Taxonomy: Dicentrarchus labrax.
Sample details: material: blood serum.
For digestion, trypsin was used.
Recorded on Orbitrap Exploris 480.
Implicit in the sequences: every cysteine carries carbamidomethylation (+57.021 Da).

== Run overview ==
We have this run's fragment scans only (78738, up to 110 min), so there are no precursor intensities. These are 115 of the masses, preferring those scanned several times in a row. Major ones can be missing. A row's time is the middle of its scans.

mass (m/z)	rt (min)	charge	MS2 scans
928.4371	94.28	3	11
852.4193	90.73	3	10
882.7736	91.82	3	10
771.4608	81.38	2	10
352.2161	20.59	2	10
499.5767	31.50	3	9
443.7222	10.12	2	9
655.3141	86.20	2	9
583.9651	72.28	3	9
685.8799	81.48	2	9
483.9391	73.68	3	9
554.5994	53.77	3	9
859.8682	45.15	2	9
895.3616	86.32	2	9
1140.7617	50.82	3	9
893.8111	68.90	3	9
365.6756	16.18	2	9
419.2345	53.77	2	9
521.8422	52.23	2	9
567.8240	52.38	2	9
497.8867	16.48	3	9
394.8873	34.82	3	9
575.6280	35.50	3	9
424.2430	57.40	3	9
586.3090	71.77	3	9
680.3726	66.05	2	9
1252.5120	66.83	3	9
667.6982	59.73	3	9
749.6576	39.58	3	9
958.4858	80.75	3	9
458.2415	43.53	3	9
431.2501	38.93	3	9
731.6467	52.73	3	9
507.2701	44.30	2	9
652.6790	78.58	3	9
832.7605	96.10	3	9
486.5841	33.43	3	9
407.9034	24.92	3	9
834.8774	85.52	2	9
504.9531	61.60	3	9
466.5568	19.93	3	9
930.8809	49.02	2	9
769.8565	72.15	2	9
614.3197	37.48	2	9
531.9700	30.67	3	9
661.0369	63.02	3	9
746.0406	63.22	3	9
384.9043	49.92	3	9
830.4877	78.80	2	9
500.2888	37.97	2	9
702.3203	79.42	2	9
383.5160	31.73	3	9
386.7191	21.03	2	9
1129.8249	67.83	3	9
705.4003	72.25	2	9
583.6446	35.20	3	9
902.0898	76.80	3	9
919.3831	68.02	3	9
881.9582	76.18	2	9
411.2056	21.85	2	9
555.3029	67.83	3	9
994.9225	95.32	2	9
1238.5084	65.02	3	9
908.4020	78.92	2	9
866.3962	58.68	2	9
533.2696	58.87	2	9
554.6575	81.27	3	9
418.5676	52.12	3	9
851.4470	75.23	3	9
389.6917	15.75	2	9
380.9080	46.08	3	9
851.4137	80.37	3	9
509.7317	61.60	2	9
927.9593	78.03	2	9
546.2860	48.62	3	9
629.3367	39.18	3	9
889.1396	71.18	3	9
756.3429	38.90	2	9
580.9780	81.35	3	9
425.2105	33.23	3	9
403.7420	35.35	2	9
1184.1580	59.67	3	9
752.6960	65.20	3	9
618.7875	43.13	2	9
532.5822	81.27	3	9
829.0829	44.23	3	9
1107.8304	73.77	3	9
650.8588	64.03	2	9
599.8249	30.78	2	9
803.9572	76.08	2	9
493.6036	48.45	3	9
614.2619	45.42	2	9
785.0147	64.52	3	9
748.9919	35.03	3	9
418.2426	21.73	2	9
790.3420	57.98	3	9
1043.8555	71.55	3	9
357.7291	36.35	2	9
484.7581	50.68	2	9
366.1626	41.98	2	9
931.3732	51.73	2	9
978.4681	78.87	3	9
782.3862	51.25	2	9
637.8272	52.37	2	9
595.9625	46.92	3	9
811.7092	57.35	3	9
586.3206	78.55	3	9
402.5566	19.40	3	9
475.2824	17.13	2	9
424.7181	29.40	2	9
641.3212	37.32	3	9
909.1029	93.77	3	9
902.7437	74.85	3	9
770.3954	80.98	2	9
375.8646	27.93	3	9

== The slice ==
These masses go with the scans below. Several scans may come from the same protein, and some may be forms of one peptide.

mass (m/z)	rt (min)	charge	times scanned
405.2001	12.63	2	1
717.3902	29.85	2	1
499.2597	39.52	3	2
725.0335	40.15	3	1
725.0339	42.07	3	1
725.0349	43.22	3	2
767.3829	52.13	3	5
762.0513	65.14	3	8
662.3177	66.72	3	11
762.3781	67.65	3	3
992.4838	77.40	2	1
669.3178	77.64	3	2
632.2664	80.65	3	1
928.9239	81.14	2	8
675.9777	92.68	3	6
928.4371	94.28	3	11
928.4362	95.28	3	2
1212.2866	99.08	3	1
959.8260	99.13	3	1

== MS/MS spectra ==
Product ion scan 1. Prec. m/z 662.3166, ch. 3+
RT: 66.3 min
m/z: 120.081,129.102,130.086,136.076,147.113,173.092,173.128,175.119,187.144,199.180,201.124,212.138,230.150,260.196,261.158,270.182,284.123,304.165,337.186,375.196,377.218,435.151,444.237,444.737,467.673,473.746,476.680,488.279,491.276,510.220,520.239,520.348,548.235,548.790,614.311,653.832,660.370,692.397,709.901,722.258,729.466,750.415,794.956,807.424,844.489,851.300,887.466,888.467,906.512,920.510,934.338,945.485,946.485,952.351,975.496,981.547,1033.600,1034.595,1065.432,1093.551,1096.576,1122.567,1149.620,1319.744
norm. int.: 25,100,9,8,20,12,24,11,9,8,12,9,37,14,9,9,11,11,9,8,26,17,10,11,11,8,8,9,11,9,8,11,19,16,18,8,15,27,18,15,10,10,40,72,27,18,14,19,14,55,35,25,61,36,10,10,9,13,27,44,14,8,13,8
First choice: KCASCDETLIDGDFIIK - 0.99
Identified fragments: 147.113 y1, 260.196 y2, 187.144 y3²⁺, 520.348 y4, 692.397 y6, 807.424 y7, 920.510 y8, 1033.600 y9, 722.258 b6, 851.300 b7, 952.351 b8, 476.680 b8²⁺, 1065.432 b9, 129.102 y1-H2O, 130.086 y1-NH3, 934.338 b8-H2O, 467.673 b8-H2O²⁺, 435.151 DGDF internal, 120.081 Imm-F

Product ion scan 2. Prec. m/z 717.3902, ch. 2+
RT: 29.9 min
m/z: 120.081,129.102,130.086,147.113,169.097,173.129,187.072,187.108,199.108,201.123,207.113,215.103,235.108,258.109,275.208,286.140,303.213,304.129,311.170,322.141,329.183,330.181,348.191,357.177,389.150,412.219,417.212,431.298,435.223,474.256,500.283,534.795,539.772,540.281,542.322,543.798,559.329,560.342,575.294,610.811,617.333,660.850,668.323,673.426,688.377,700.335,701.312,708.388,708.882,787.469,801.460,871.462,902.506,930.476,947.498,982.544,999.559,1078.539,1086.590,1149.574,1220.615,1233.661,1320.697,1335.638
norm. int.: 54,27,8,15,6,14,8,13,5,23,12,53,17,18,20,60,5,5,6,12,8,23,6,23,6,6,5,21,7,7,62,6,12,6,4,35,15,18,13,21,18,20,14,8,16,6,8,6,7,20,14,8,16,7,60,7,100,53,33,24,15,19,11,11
First choice: ISFSPTLEQQRK - 0.99
Identified fragments: 147.113 y1, 303.213 y2, 559.329 y4, 688.377 y5, 801.460 y6, 902.506 y7, 999.559 y8, 500.283 y8²⁺, 1086.590 y9, 543.798 y9²⁺, 1233.661 y10, 617.333 y10²⁺, 1320.697 y11, 660.850 y11²⁺, 201.123 b2, 348.191 b3, 435.223 b4, 129.102 y1-H2O, 130.086 y1-NH3, 534.795 y9-H2O²⁺, 330.181 b3-H2O, 417.212 b4-H2O, 173.129 a2, 708.388 parent-H2O²⁺, 708.882 parent-NH3²⁺, 199.108 PT internal, 207.113 SF-CO internal, 235.108 SF internal, 258.109 EQ internal, 286.140 SPT internal, 304.129 SFS-H2O internal, 322.141 SFS internal, 120.081 Imm-F

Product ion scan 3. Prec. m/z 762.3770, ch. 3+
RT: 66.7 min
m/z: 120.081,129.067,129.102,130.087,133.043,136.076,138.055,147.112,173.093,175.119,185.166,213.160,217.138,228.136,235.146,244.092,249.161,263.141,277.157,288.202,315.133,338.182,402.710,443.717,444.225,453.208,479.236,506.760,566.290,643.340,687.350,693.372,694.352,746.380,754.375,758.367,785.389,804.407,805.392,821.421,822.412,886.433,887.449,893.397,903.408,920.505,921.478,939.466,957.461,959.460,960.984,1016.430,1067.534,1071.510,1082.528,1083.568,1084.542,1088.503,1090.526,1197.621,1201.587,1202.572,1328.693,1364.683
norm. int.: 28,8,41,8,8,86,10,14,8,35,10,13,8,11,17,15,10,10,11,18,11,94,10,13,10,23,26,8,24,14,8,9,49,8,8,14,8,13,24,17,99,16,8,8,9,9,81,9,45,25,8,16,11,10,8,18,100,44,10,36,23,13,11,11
First choice: ATKENVDQAMIYVQQIN(+0.98)YR - 0.99
Identified fragments: 175.119 y1, 338.182 y2, 453.208 y3, 566.290 y4, 694.352 y5, 822.412 y6, 921.478 y7, 1084.542 y8, 1197.621 y9, 173.093 b2, 643.340 b6, 758.367 b7, 886.433 b8, 443.717 b8²⁺, 957.461 b9, 479.236 b9²⁺, 1088.503 b10, 1201.587 b11, 228.136 VQ internal, 244.092 EN internal, 249.161 IY-CO internal, 277.157 IY internal, 444.225 QAMI internal, 136.076 Imm-Y

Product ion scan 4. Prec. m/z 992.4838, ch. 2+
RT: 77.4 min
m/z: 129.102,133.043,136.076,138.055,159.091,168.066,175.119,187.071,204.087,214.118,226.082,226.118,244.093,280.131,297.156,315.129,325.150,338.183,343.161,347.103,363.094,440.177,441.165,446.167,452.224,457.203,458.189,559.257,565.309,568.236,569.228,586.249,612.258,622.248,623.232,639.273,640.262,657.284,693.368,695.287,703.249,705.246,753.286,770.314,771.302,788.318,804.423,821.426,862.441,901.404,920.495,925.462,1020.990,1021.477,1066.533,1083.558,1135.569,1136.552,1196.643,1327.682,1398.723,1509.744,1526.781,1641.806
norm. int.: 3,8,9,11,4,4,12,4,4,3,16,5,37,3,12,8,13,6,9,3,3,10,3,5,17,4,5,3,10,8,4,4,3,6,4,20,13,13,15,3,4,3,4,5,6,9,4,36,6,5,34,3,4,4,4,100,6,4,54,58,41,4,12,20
First choice: ENVDQAMIYVQQINYR - 0.99
Identified fragments: 175.119 y1, 338.183 y2, 452.224 y3, 565.309 y4, 693.368 y5, 821.426 y6, 920.495 y7, 1083.558 y8, 1196.643 y9, 1327.682 y10, 1398.723 y11, 1526.781 y12, 1641.806 y13, 244.093 b2, 343.161 b3, 458.189 b4, 586.249 b5, 657.284 b6, 788.318 b7, 901.404 b8, 1066.533 y8-NH3, 1509.744 y12-NH3, 226.082 b2-H2O, 325.150 b3-H2O, 440.177 b4-H2O, 441.165 b4-NH3, 568.236 b5-H2O, 639.273 b6-H2O, 640.262 b6-NH3, 770.314 b7-H2O, 771.302 b7-NH3, 214.118 NV internal, 315.129 DQA internal, 446.167 DQAM internal, 457.203 NVDQ internal, 136.076 Imm-Y

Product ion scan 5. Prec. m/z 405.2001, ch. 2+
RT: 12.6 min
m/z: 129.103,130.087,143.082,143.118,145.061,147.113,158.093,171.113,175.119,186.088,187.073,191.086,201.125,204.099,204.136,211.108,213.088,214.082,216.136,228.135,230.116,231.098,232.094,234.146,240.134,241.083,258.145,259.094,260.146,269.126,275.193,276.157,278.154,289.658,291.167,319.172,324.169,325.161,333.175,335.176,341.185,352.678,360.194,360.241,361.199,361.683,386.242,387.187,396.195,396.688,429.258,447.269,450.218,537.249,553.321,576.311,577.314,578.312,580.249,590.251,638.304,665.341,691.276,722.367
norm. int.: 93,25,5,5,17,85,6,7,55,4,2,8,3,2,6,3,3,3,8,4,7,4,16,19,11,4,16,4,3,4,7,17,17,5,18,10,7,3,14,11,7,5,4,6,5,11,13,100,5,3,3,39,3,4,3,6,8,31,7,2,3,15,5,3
First choice: SGSMSGRK - 0.90
Identified fragments: 147.113 y1, 447.269 y4, 578.312 y5, 289.658 y5²⁺, 665.341 y6, 333.175 y6²⁺, 722.367 y7, 361.683 y7²⁺, 145.061 b2, 232.094 b3, 129.103 y1-H2O, 130.087 y1-NH3, 429.258 y4-H2O, 324.169 y6-H2O²⁺, 352.678 y7-H2O²⁺, 214.082 b3-H2O, 204.099 a3, 396.195 parent-H2O²⁺, 396.688 parent-NH3²⁺

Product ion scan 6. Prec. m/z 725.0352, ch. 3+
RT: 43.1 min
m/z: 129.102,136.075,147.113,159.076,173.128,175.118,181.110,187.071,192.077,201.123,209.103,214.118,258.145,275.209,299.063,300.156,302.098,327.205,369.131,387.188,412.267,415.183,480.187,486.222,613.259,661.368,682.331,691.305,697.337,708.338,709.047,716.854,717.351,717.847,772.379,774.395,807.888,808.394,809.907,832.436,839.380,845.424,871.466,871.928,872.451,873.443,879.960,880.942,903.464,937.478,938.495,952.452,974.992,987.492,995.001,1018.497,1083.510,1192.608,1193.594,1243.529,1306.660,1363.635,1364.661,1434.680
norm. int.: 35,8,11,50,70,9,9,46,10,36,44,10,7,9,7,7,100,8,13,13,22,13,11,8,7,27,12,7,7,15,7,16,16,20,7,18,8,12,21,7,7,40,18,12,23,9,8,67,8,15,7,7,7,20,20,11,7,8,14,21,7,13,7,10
First choice: not identified

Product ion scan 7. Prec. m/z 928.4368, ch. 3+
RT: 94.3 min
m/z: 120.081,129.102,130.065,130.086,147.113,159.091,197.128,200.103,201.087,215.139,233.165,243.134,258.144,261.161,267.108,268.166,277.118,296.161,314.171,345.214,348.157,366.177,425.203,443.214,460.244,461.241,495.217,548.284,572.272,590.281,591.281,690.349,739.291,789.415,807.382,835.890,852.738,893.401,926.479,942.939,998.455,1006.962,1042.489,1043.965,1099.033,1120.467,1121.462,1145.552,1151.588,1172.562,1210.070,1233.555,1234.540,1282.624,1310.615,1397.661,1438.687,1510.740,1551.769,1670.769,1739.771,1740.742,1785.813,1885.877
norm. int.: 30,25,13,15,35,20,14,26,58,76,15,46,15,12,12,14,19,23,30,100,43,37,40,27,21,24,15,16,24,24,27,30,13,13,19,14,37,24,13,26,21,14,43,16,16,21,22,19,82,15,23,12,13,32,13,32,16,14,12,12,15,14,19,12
First choice: DLHEEDYFALIQFDDRIDSWQK - 0.90
Identified fragments: 147.113 y1, 548.284 y4, 366.177 b3, 495.217 b4, 739.291 b6, 1120.467 b9, 1233.555 b10, 129.102 y1-H2O, 130.086 y1-NH3, 258.144 y2-NH3, 120.081 Imm-F, 159.091 Imm-W, 1121.462 b9 isotope

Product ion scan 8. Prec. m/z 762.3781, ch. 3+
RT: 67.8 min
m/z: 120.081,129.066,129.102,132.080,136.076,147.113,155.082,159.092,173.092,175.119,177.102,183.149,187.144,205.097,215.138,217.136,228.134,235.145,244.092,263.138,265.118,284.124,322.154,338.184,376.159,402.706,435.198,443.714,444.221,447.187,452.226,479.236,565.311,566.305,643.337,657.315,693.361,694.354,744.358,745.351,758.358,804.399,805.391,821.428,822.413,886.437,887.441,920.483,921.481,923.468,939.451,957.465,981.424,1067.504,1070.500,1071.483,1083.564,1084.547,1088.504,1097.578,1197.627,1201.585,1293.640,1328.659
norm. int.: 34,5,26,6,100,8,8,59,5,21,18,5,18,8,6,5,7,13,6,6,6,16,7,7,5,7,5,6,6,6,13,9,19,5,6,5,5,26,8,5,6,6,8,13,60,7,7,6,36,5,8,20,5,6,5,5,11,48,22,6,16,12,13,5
Same precursor as scan 3. A modification may sit on another residue here, which would move the fragments between the two sites. The peaks in common include scan 3's b11, y1, y2, y5, y6, y7, y8 and y9.
First choice: ATKENVDQAMIYVQQ(+0.98)INYR - 0.90 / ATKENVDQAMIYVQ(+0.98)QINYR - 0.05
Identified fragments for the first candidate: 175.119 y1, 338.184 y2, 452.226 y3, 565.311 y4, 694.354 y5, 822.413 y6, 921.481 y7, 1084.547 y8, 1197.627 y9, 1328.659 y10, 173.092 b2, 643.337 b6, 886.437 b8, 443.714 b8²⁺, 957.465 b9, 479.236 b9²⁺, 1088.504 b10, 1201.585 b11, 435.198 y3-NH3, 805.391 y6-NH3, 1067.504 y8-NH3, 155.082 b2-H2O, 939.451 b9-H2O, 1070.500 b10-H2O, 1071.483 b10-NH3, 228.134 VQ internal, 235.145 YV-CO internal, 244.092 EN internal, 263.138 YV internal, 136.076 Imm-Y, 887.441 b8 isotope

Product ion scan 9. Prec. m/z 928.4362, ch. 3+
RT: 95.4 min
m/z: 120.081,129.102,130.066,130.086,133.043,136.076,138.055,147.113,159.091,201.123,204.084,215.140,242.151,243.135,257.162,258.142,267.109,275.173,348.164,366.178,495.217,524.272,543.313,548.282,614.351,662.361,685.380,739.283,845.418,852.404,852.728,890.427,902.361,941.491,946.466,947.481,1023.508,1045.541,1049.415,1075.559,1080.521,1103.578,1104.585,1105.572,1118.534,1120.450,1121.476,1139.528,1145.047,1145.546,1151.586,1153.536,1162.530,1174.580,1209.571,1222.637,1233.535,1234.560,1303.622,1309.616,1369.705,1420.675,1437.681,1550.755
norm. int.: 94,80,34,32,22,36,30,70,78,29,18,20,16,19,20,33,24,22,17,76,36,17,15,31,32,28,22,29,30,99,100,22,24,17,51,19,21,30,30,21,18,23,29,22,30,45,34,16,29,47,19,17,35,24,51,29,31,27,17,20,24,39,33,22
Same precursor as scan 7. Recurring here: scan 7's b3, b4, b6, b9, b10, y1 and y4.
First choice: DLHEEDYFALIQFDDRIDSWQK - 0.99
Identified fragments: 147.113 y1, 275.173 y2, 548.282 y4, 524.272 y8²⁺, 1162.530 y9, 1309.616 y10, 1437.681 y11, 1550.755 y12, 941.491 y15²⁺, 1080.521 y17²⁺, 1145.047 y18²⁺, 1209.571 y19²⁺, 852.404 y20³⁺, 366.178 b3, 495.217 b4, 739.283 b6, 902.361 b7, 1049.415 b8, 1120.450 b9, 1233.535 b10, 1118.534 b18²⁺, 129.102 y1-H2O, 130.086 y1-NH3, 257.162 y2-H2O, 258.142 y2-NH3, 1420.675 y11-NH3, 348.164 b3-H2O, 1153.536 b19-NH3²⁺, 201.123 a2, 242.151 IQ internal, 267.109 HE internal, 120.081 Imm-F, 136.076 Imm-Y, 159.091 Imm-W, 1145.546 y18²⁺ isotope
Looks chimeric with: WLTVHPQNVFFLEEVTCAGPEALK, charge 3, m/z 929.14; its peaks: 614.351 y6, 845.418 y8, 946.466 y9, 1045.541 y10, 1174.580 y11, 1222.637 b10, 1303.622 y12, 1369.705 b11

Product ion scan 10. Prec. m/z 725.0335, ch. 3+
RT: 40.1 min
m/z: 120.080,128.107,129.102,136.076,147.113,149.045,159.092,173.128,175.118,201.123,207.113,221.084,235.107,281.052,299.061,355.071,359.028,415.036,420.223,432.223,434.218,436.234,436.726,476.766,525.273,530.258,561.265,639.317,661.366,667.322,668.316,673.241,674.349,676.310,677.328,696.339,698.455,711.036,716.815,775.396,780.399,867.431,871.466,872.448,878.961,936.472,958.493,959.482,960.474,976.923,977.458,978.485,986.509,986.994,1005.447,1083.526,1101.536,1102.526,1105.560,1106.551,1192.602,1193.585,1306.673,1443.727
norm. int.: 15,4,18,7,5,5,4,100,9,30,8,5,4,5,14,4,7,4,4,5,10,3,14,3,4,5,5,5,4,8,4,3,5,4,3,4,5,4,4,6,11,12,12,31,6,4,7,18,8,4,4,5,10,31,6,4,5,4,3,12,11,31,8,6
First choice: TVTDNKAHISFSPTLEQQ(+0.98)R - 0.50 / TVTDNKAHISFSPTLEQ(+0.98)QR - 0.45
Identified fragments for the first candidate: 175.118 y1, 432.223 y3, 561.265 y4, 674.349 y5, 775.396 y6, 872.448 y7, 436.726 y7²⁺, 959.482 y8, 1106.551 y9, 1193.585 y10, 1306.673 y11, 1443.727 y12, 878.961 y15²⁺, 936.472 y16²⁺, 986.994 y17²⁺, 201.123 b2, 867.431 b8, 434.218 b8²⁺, 978.485 y17-NH3²⁺, 525.273 b10-H2O²⁺, 173.128 a2, 207.113 SF-CO internal, 235.107 SF internal, 120.080 Imm-F

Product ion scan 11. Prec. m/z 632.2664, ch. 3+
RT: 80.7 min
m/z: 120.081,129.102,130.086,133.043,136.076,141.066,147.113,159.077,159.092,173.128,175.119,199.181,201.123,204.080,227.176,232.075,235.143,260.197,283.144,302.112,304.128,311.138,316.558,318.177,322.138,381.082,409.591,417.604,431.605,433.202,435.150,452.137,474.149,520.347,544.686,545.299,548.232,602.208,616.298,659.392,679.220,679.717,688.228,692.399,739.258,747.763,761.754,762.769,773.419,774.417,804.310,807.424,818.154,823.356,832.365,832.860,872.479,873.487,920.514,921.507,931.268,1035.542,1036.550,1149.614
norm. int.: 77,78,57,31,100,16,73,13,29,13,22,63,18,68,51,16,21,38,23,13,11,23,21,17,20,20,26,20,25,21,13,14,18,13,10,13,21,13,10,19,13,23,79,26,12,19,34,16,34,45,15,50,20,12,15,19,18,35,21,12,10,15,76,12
First choice: CASCDETLIDGDFIIK and a calcium ion in place of two protons (+37.947 Da), position not fixed by the fragments - 0.40
Identified fragments: 147.113 y1, 260.197 y2, 520.347 y4, 692.399 y6, 807.424 y7, 920.514 y8, 832.365 y14²⁺, 232.075 b2, 129.102 y1-H2O, 130.086 y1-NH3, 823.356 y14-H2O²⁺, 133.043 a1, 204.080 a2, 435.150 DGDF internal, 120.081 Imm-F, 832.860 y14²⁺ isotope

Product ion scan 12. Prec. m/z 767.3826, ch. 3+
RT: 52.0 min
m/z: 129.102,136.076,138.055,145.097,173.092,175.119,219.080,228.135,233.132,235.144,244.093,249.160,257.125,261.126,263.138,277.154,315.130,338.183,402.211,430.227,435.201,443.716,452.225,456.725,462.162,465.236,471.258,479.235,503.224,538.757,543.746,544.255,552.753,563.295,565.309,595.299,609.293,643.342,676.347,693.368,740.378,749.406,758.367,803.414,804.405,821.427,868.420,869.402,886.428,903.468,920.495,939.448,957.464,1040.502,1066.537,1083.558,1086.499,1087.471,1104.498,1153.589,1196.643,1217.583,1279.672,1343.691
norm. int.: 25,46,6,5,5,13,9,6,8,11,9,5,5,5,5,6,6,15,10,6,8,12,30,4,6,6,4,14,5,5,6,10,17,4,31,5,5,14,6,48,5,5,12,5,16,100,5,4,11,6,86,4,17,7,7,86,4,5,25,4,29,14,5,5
Compared with scan 8, the neutral mass is about 15.01 Da heavier. Recurring here: that scan's b8, b8²⁺, b9, b9²⁺, y1, y2, y3 and y4.
First choice: ATKENVDQAM(+15.99)IYVQQINYR - 0.99
Identified fragments: 175.119 y1, 338.183 y2, 452.225 y3, 565.309 y4, 693.368 y5, 821.427 y6, 920.495 y7, 1083.558 y8, 1196.643 y9, 173.092 b2, 430.227 b4, 643.342 b6, 758.367 b7, 886.428 b8, 443.716 b8²⁺, 957.464 b9, 479.235 b9²⁺, 1104.498 b10, 552.753 b10²⁺, 1217.583 b11, 609.293 b11²⁺, 868.420 b15²⁺, 435.201 y3-NH3, 676.347 y5-NH3, 903.468 y7-NH3, 1066.537 y8-NH3, 1279.672 y10-CH4SO, 869.402 b8-NH3, 939.448 b9-H2O, 1040.502 b10-CH4SO, 1087.471 b10-NH3, 543.746 b10-H2O²⁺, 1153.589 b11-CH4SO, 145.097 a2, 219.080 AM(+15.99) internal, 228.135 VQ internal, 233.132 M(+15.99)I-CO internal, 235.144 YV-CO internal, 244.093 EN internal, 249.160 IY-CO internal, 257.125 QQ internal, 261.126 M(+15.99)I internal, 263.138 YV internal, 277.154 IY internal, 315.130 DQA internal, 471.258 KENV internal, 136.076 Imm-Y

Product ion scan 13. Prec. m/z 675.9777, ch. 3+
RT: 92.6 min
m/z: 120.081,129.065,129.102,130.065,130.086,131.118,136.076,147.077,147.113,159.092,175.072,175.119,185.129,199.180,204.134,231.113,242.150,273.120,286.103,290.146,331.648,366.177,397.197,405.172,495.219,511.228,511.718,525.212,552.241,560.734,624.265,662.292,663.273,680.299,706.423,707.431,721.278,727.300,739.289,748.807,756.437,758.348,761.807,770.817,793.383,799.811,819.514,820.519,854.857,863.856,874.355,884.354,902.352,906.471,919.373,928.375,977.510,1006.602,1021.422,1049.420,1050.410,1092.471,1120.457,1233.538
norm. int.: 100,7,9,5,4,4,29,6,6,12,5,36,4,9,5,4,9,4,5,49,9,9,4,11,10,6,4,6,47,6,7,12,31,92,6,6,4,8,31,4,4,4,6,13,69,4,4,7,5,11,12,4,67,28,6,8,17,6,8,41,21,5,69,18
Compared with scan 9, the neutral mass is about 757.38 Da lighter. Recurring here: that scan's b3, b4, b6, b7, b8, b9 and b10. Moved by the same mass: that scan's y10 to 552.241 (y4 here), y11 to 680.299 (y5 here), y12 to 793.383 (y6 here).
First choice: DLHEEDYFALIQFDDR - 0.99
Identified fragments: 175.119 y1, 290.146 y2, 405.172 y3, 552.241 y4, 680.299 y5, 793.383 y6, 397.197 y6²⁺, 906.471 y7, 977.510 y8, 366.177 b3, 495.219 b4, 624.265 b5, 739.289 b6, 902.352 b7, 1049.420 b8, 525.212 b8²⁺, 1120.457 b9, 560.734 b9²⁺, 1233.538 b10, 273.120 y2-NH3, 662.292 y5-H2O, 663.273 y5-NH3, 331.648 y5-H2O²⁺, 721.278 b6-H2O, 874.355 a7, 1021.422 a8, 185.129 AL internal, 242.150 IQ internal, 120.081 Imm-F, 136.076 Imm-Y

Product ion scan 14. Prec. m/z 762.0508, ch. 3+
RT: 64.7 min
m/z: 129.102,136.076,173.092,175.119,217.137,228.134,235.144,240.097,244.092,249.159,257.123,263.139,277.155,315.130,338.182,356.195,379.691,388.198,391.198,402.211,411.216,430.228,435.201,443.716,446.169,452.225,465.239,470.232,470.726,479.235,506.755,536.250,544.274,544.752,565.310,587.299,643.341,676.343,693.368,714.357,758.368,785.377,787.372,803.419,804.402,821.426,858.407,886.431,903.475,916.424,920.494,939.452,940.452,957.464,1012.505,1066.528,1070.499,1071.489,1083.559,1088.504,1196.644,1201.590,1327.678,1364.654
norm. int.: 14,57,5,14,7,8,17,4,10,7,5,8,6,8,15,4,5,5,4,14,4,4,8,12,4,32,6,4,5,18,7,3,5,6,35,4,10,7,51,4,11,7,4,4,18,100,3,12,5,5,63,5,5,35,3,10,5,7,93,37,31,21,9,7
Relative to scan 3, the neutral mass is about 0.98 Da lighter. Shared peaks include that scan's b8, b8²⁺, b9, b9²⁺, b10, b11, y1 and y2. Shifted by that mass: scan 3's y3 to 452.225, y4 to 565.310, y5 to 693.368, y6 to 821.426, y7 to 920.494.
First choice: ATKENVDQAMIYVQQINYR - 0.99
Identified fragments: 175.119 y1, 338.182 y2, 452.225 y3, 565.310 y4, 693.368 y5, 821.426 y6, 411.216 y6²⁺, 920.494 y7, 1083.559 y8, 1196.644 y9, 1327.678 y10, 173.092 b2, 430.228 b4, 544.274 b5, 643.341 b6, 758.368 b7, 379.691 b7²⁺, 886.431 b8, 443.716 b8²⁺, 957.464 b9, 479.235 b9²⁺, 1088.504 b10, 544.752 b10²⁺, 1201.590 b11, 1364.654 b12, 435.201 y3-NH3, 676.343 y5-NH3, 804.402 y6-NH3, 903.475 y7-NH3, 1066.528 y8-NH3, 939.452 b9-H2O, 470.232 b9-H2O²⁺, 470.726 b9-NH3²⁺, 1070.499 b10-H2O, 228.134 VQ internal, 235.144 YV-CO internal, 244.092 EN internal, 249.159 IY-CO internal, 257.123 QQ internal, 263.139 YV internal, 277.155 IY internal, 315.130 DQA internal, 356.195 VQQ internal, 391.198 YVQ internal, 446.169 DQAM internal, 136.076 Imm-Y, 940.452 b9-H2O isotope

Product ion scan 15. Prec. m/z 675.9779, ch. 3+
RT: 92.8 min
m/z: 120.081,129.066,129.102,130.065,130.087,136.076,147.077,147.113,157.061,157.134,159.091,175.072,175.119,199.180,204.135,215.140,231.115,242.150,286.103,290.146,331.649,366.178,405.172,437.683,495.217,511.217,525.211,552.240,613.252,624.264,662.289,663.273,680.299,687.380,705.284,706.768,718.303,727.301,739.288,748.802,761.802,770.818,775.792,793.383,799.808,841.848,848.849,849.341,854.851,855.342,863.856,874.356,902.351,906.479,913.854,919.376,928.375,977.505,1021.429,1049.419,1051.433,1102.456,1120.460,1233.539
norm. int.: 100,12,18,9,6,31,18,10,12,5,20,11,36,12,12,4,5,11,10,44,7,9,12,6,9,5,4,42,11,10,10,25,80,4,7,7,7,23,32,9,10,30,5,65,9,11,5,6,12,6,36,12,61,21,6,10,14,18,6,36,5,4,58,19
The same precursor as scan 13 and at about the same time. Shared peaks include that scan's b10, y1, y2, y3, y4, y5, y6 and y8.
First choice: DLHEEDYFALIQFDDR - 0.99
Identified fragments: 175.119 y1, 290.146 y2, 405.172 y3, 552.240 y4, 680.299 y5, 793.383 y6, 977.505 y8, 366.178 b3, 495.217 b4, 624.264 b5, 739.288 b6, 902.351 b7, 1049.419 b8, 525.211 b8²⁺, 1120.460 b9, 1233.539 b10, 662.289 y5-H2O, 663.273 y5-NH3, 331.649 y5-H2O²⁺, 1102.456 b9-H2O, 874.356 a7, 1021.429 a8, 242.150 IQ internal, 120.081 Imm-F, 136.076 Imm-Y

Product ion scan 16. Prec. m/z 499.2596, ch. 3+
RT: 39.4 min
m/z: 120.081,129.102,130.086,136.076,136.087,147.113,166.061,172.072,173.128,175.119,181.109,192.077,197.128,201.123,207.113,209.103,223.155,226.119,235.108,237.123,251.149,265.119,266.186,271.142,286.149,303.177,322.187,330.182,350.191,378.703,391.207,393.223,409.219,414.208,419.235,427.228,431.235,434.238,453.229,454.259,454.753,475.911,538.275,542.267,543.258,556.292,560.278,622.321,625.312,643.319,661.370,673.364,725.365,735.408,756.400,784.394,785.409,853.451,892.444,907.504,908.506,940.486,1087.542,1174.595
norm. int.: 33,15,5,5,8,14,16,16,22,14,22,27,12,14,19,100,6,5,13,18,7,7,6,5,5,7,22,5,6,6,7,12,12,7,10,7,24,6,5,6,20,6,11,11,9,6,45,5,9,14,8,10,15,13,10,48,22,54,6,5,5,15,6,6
First choice: AHISFSPT(-18.01)LEQQR - 0.90
Identified fragments: 175.119 y1, 303.177 y2, 431.235 y3, 560.278 y4, 673.364 y5, 756.400 y6, 378.703 y6²⁺, 853.451 y7, 427.228 y7²⁺, 940.486 y8, 1087.542 y9, 1174.595 y10, 209.103 b2, 322.187 b3, 409.219 b4, 556.292 b5, 643.319 b6, 286.149 y2-NH3, 414.208 y3-NH3, 542.267 y4-H2O, 391.207 b4-H2O, 538.275 b5-H2O, 625.312 b6-H2O, 181.109 a2, 173.128 IS-CO internal, 197.128 T(-18.01)L internal, 201.123 IS internal, 207.113 SF-CO internal, 223.155 HI-CO internal, 235.108 SF internal, 251.149 HI internal, 120.081 Imm-F

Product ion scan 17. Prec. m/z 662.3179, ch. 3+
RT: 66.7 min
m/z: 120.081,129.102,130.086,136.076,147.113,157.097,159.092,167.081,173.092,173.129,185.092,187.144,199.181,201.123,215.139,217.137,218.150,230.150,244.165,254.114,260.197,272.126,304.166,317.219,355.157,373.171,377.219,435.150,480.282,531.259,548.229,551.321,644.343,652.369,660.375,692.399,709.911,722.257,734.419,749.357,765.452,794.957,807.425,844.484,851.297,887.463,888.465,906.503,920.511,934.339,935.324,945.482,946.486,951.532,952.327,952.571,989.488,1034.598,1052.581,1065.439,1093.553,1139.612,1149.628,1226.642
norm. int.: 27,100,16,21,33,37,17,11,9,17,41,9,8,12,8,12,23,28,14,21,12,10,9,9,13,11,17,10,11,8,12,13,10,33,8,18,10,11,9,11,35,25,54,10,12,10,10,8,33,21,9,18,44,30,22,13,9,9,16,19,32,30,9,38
The same precursor as scan 1 and at about the same time. The peaks in common include that scan's b7, b9, y1, y2, y3²⁺, y6, y7 and y8.
First choice: KCASCDETLIDGDFIIK - 0.99
Identified fragments: 147.113 y1, 260.197 y2, 187.144 y3²⁺, 692.399 y6, 807.425 y7, 920.511 y8, 722.257 b6, 851.297 b7, 1065.439 b9, 129.102 y1-H2O, 130.086 y1-NH3, 934.339 b8-H2O, 935.324 b8-NH3, 435.150 DGDF internal, 120.081 Imm-F

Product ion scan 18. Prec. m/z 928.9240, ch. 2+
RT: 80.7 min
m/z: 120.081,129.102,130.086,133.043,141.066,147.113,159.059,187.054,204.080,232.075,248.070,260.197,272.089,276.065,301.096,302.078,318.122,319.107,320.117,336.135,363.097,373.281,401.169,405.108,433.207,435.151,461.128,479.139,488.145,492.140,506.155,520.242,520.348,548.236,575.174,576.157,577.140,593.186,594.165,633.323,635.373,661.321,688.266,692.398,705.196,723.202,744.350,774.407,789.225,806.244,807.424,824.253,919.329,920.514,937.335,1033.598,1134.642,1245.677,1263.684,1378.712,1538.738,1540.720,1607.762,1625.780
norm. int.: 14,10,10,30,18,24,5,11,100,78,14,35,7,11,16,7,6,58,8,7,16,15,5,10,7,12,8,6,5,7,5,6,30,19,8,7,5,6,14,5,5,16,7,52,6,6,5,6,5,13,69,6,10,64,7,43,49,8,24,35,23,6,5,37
Relative to scan 1, this peptide measures about 128.09 Da lighter. The peaks in common include that scan's y1, y2, y4, y6, y7, y8 and y9. Moved by the same mass: scan 1's b6 to 594.165 (b5 here), b7 to 723.202 (b6 here), b8 to 824.253 (b7 here), b9 to 937.335 (b8 here).
First choice: CASCDETLIDGDFIIK - 0.99
Identified fragments: 147.113 y1, 260.197 y2, 373.281 y3, 520.348 y4, 635.373 y5, 692.398 y6, 807.424 y7, 920.514 y8, 1033.598 y9, 1134.642 y10, 1263.684 y11, 1378.712 y12, 1538.738 y13, 1625.780 y14, 232.075 b2, 319.107 b3, 479.139 b4, 594.165 b5, 723.202 b6, 824.253 b7, 937.335 b8, 129.102 y1-H2O, 130.086 y1-NH3, 1245.677 y11-H2O, 1607.762 y14-H2O, 301.096 b3-H2O, 461.128 b4-H2O, 576.157 b5-H2O, 705.196 b6-H2O, 806.244 b7-H2O, 919.329 b8-H2O, 133.043 a1, 204.080 a2, 248.070 SC internal, 276.065 CD internal, 363.097 SCD internal, 401.169 IDGD internal, 405.108 CDE internal, 433.207 GDFI internal, 435.151 DGDF internal, 492.140 SCDE internal, 506.155 CDET internal, 120.081 Imm-F

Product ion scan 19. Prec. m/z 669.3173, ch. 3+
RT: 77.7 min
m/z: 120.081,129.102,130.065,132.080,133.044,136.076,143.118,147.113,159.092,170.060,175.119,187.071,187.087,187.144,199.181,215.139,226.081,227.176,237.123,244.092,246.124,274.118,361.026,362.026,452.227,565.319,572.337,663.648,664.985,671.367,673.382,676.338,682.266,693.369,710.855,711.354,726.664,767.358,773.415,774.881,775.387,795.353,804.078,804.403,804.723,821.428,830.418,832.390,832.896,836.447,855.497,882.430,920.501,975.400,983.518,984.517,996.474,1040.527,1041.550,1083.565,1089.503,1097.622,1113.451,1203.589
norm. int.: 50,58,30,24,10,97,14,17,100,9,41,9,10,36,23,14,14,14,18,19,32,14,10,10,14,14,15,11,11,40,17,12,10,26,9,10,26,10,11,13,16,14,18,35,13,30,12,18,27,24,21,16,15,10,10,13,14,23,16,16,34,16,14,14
First choice: no reliable match

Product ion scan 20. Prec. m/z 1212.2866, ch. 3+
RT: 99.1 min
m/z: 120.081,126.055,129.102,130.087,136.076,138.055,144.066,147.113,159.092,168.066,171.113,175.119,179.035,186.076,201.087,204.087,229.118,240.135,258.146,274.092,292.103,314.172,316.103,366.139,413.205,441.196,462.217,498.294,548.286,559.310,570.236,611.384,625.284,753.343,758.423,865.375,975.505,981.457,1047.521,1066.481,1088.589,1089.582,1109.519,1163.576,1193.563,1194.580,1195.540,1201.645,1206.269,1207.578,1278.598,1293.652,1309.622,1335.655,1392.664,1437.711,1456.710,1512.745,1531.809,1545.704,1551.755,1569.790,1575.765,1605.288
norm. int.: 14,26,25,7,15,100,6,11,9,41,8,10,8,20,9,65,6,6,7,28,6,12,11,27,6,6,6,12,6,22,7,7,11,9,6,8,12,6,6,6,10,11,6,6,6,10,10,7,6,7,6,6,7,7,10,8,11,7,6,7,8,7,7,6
Relative to scan 9, this peptide measures about 851.55 Da heavier. The peaks in common include scan 9's y1, y4 and y10.
First choice: EALLAILKDLHEEDYFALIQFDDRIDSWQK - 0.90
Identified fragments: 147.113 y1, 548.286 y4, 1047.521 y8, 1309.622 y10, 1512.745 y24²⁺, 201.087 b2, 314.172 b3, 498.294 b5, 611.384 b6, 129.102 y1-H2O, 130.087 y1-NH3, 258.146 y2-NH3, 120.081 Imm-F, 136.076 Imm-Y, 159.092 Imm-W

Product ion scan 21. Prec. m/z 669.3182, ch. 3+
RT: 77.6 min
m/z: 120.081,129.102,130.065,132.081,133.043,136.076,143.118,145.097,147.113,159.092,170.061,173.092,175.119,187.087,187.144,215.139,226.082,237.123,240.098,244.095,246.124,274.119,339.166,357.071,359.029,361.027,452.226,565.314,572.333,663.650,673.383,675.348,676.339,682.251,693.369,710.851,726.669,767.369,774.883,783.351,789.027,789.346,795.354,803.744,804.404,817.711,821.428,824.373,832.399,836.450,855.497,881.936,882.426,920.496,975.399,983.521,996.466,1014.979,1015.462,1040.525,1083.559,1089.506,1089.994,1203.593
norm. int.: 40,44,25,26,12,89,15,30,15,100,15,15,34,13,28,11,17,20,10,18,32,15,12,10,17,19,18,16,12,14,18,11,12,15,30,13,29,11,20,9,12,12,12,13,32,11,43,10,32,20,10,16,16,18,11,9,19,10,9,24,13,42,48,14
First choice: unassigned

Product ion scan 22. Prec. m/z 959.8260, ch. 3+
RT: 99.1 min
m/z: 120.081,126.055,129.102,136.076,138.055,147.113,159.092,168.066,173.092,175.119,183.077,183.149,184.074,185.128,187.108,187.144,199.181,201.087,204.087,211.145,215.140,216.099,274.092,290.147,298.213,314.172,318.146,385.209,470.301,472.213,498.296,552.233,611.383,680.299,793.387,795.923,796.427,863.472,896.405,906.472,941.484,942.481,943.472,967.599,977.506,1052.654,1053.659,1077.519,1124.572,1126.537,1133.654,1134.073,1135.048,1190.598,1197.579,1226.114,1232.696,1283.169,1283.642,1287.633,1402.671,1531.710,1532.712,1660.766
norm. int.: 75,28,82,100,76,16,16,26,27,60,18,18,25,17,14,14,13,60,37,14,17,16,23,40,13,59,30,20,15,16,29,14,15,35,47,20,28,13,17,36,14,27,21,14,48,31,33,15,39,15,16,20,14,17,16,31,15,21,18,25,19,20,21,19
Against scan 20, the neutral mass is about 757.38 Da lighter. The peaks in common include scan 20's b2, b3, b5 and b6. Moved by the same mass, divided by the ion's charge: that scan's y8 to 290.147 (y2 here), y24²⁺ to 1134.073 (y18²⁺ here).
First choice: EALLAILKDLHEEDYFALIQFDDR - 0.99
Identified fragments: 175.119 y1, 290.147 y2, 680.299 y5, 793.387 y6, 906.472 y7, 977.506 y8, 1124.572 y9, 1287.633 y10, 1402.671 y11, 1531.710 y12, 1660.766 y13, 1077.519 y17²⁺, 1134.073 y18²⁺, 1190.598 y19²⁺, 1226.114 y20²⁺, 201.087 b2, 314.172 b3, 498.296 b5, 611.383 b6, 967.599 b9, 795.923 b14²⁺, 183.077 b2-H2O, 942.481 b16-NH3²⁺, 173.092 a2, 470.301 a5, 185.128 AL internal, 298.213 ALL internal, 120.081 Imm-F, 136.076 Imm-Y, 796.427 b14²⁺ isotope, 1532.712 y12 isotope

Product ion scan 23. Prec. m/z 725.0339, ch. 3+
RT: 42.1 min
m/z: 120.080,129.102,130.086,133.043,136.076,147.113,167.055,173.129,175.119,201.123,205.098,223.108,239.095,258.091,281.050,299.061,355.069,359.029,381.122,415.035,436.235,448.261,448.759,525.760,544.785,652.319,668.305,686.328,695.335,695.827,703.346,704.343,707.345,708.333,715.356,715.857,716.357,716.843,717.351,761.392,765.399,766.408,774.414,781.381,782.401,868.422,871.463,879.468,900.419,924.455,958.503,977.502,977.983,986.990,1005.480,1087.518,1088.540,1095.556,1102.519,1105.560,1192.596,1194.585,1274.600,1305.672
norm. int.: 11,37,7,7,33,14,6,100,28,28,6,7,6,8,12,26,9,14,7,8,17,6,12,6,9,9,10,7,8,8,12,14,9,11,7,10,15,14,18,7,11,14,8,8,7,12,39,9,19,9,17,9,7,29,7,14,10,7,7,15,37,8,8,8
First choice: TVTDN(+0.98)KAHISFSPTLEQQR - 0.80
Identified fragments: 175.119 y1, 774.414 y6, 871.463 y7, 436.235 y7²⁺, 958.503 y8, 1105.560 y9, 1192.596 y10, 1305.672 y11, 986.990 y17²⁺, 201.123 b2, 868.422 b8, 1088.540 y9-NH3, 977.983 y17-H2O²⁺, 525.760 b10-H2O²⁺, 173.129 a2, 120.080 Imm-F

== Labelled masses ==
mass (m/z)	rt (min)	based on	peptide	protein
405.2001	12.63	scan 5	SGSMSGRK	Inter-alpha-trypsin inhibitor heavy chain H3 (A0A8P4KAF5)
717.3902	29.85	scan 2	ISFSPTLEQQRK	Inter-alpha-trypsin inhibitor heavy chain H3 (A0A8P4KAF5)
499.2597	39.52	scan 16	AHISFSPT(-18.01)LEQQR	Inter-alpha-trypsin inhibitor heavy chain H3 (A0A8P4KAF5)
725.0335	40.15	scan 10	TVTDNKAHISFSPTLEQQ(+0.98)R (site uncertain)	Inter-alpha-trypsin inhibitor heavy chain H3 (A0A8P4KAF5)
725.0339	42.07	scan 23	TVTDN(+0.98)KAHISFSPTLEQQR (uncertain)	Inter-alpha-trypsin inhibitor heavy chain H3 (A0A8P4KAF5), if the peptide is right
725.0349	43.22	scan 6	not assigned	-
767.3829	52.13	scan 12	ATKENVDQAM(+15.99)IYVQQINYR	Inter-alpha-trypsin inhibitor heavy chain H3 (A0A8P4KAF5)
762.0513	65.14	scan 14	ATKENVDQAMIYVQQINYR	Inter-alpha-trypsin inhibitor heavy chain H3 (A0A8P4KAF5)
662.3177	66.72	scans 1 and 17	KCASCDETLIDGDFIIK	Inter-alpha-trypsin inhibitor heavy chain H3 (A0A8P4KAF5)
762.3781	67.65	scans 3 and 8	ATKENVDQAMIYVQQIN(+0.98)YR	Inter-alpha-trypsin inhibitor heavy chain H3 (A0A8P4KAF5)
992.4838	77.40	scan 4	ENVDQAMIYVQQINYR	Inter-alpha-trypsin inhibitor heavy chain H3 (A0A8P4KAF5)
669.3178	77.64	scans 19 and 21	not assigned	-
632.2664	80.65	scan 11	CASCDETLIDGDFIIK plus a calcium ion in place of two protons (+37.947 Da), site not determined (only a guess)	Inter-alpha-trypsin inhibitor heavy chain H3 (A0A8P4KAF5), if the peptide is right
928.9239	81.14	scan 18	CASCDETLIDGDFIIK	Inter-alpha-trypsin inhibitor heavy chain H3 (A0A8P4KAF5)
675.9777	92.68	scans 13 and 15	DLHEEDYFALIQFDDR	Inter-alpha-trypsin inhibitor heavy chain H3 (A0A8P4KAF5)
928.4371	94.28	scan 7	DLHEEDYFALIQFDDRIDSWQK	Inter-alpha-trypsin inhibitor heavy chain H3 (A0A8P4KAF5)
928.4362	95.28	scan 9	DLHEEDYFALIQFDDRIDSWQK	Inter-alpha-trypsin inhibitor heavy chain H3 (A0A8P4KAF5)
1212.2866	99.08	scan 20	EALLAILKDLHEEDYFALIQFDDRIDSWQK	Inter-alpha-trypsin inhibitor heavy chain H3 (A0A8P4KAF5)
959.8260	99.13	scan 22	EALLAILKDLHEEDYFALIQFDDR	Inter-alpha-trypsin inhibitor heavy chain H3 (A0A8P4KAF5)

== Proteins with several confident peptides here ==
- Scans 1, 2, 3, 4, 5, 7, 8, 9, 10, 12, 13, 14, 15, 16, 17, 18, 20 and 22: 12 peptides of Inter-alpha-trypsin inhibitor heavy chain H3 (A0A8P4KAF5). These scans cover residues 229-264, 306-313, 319-348 and 353-371 of its 890 residues. Scans 11 and 23 may belong here too.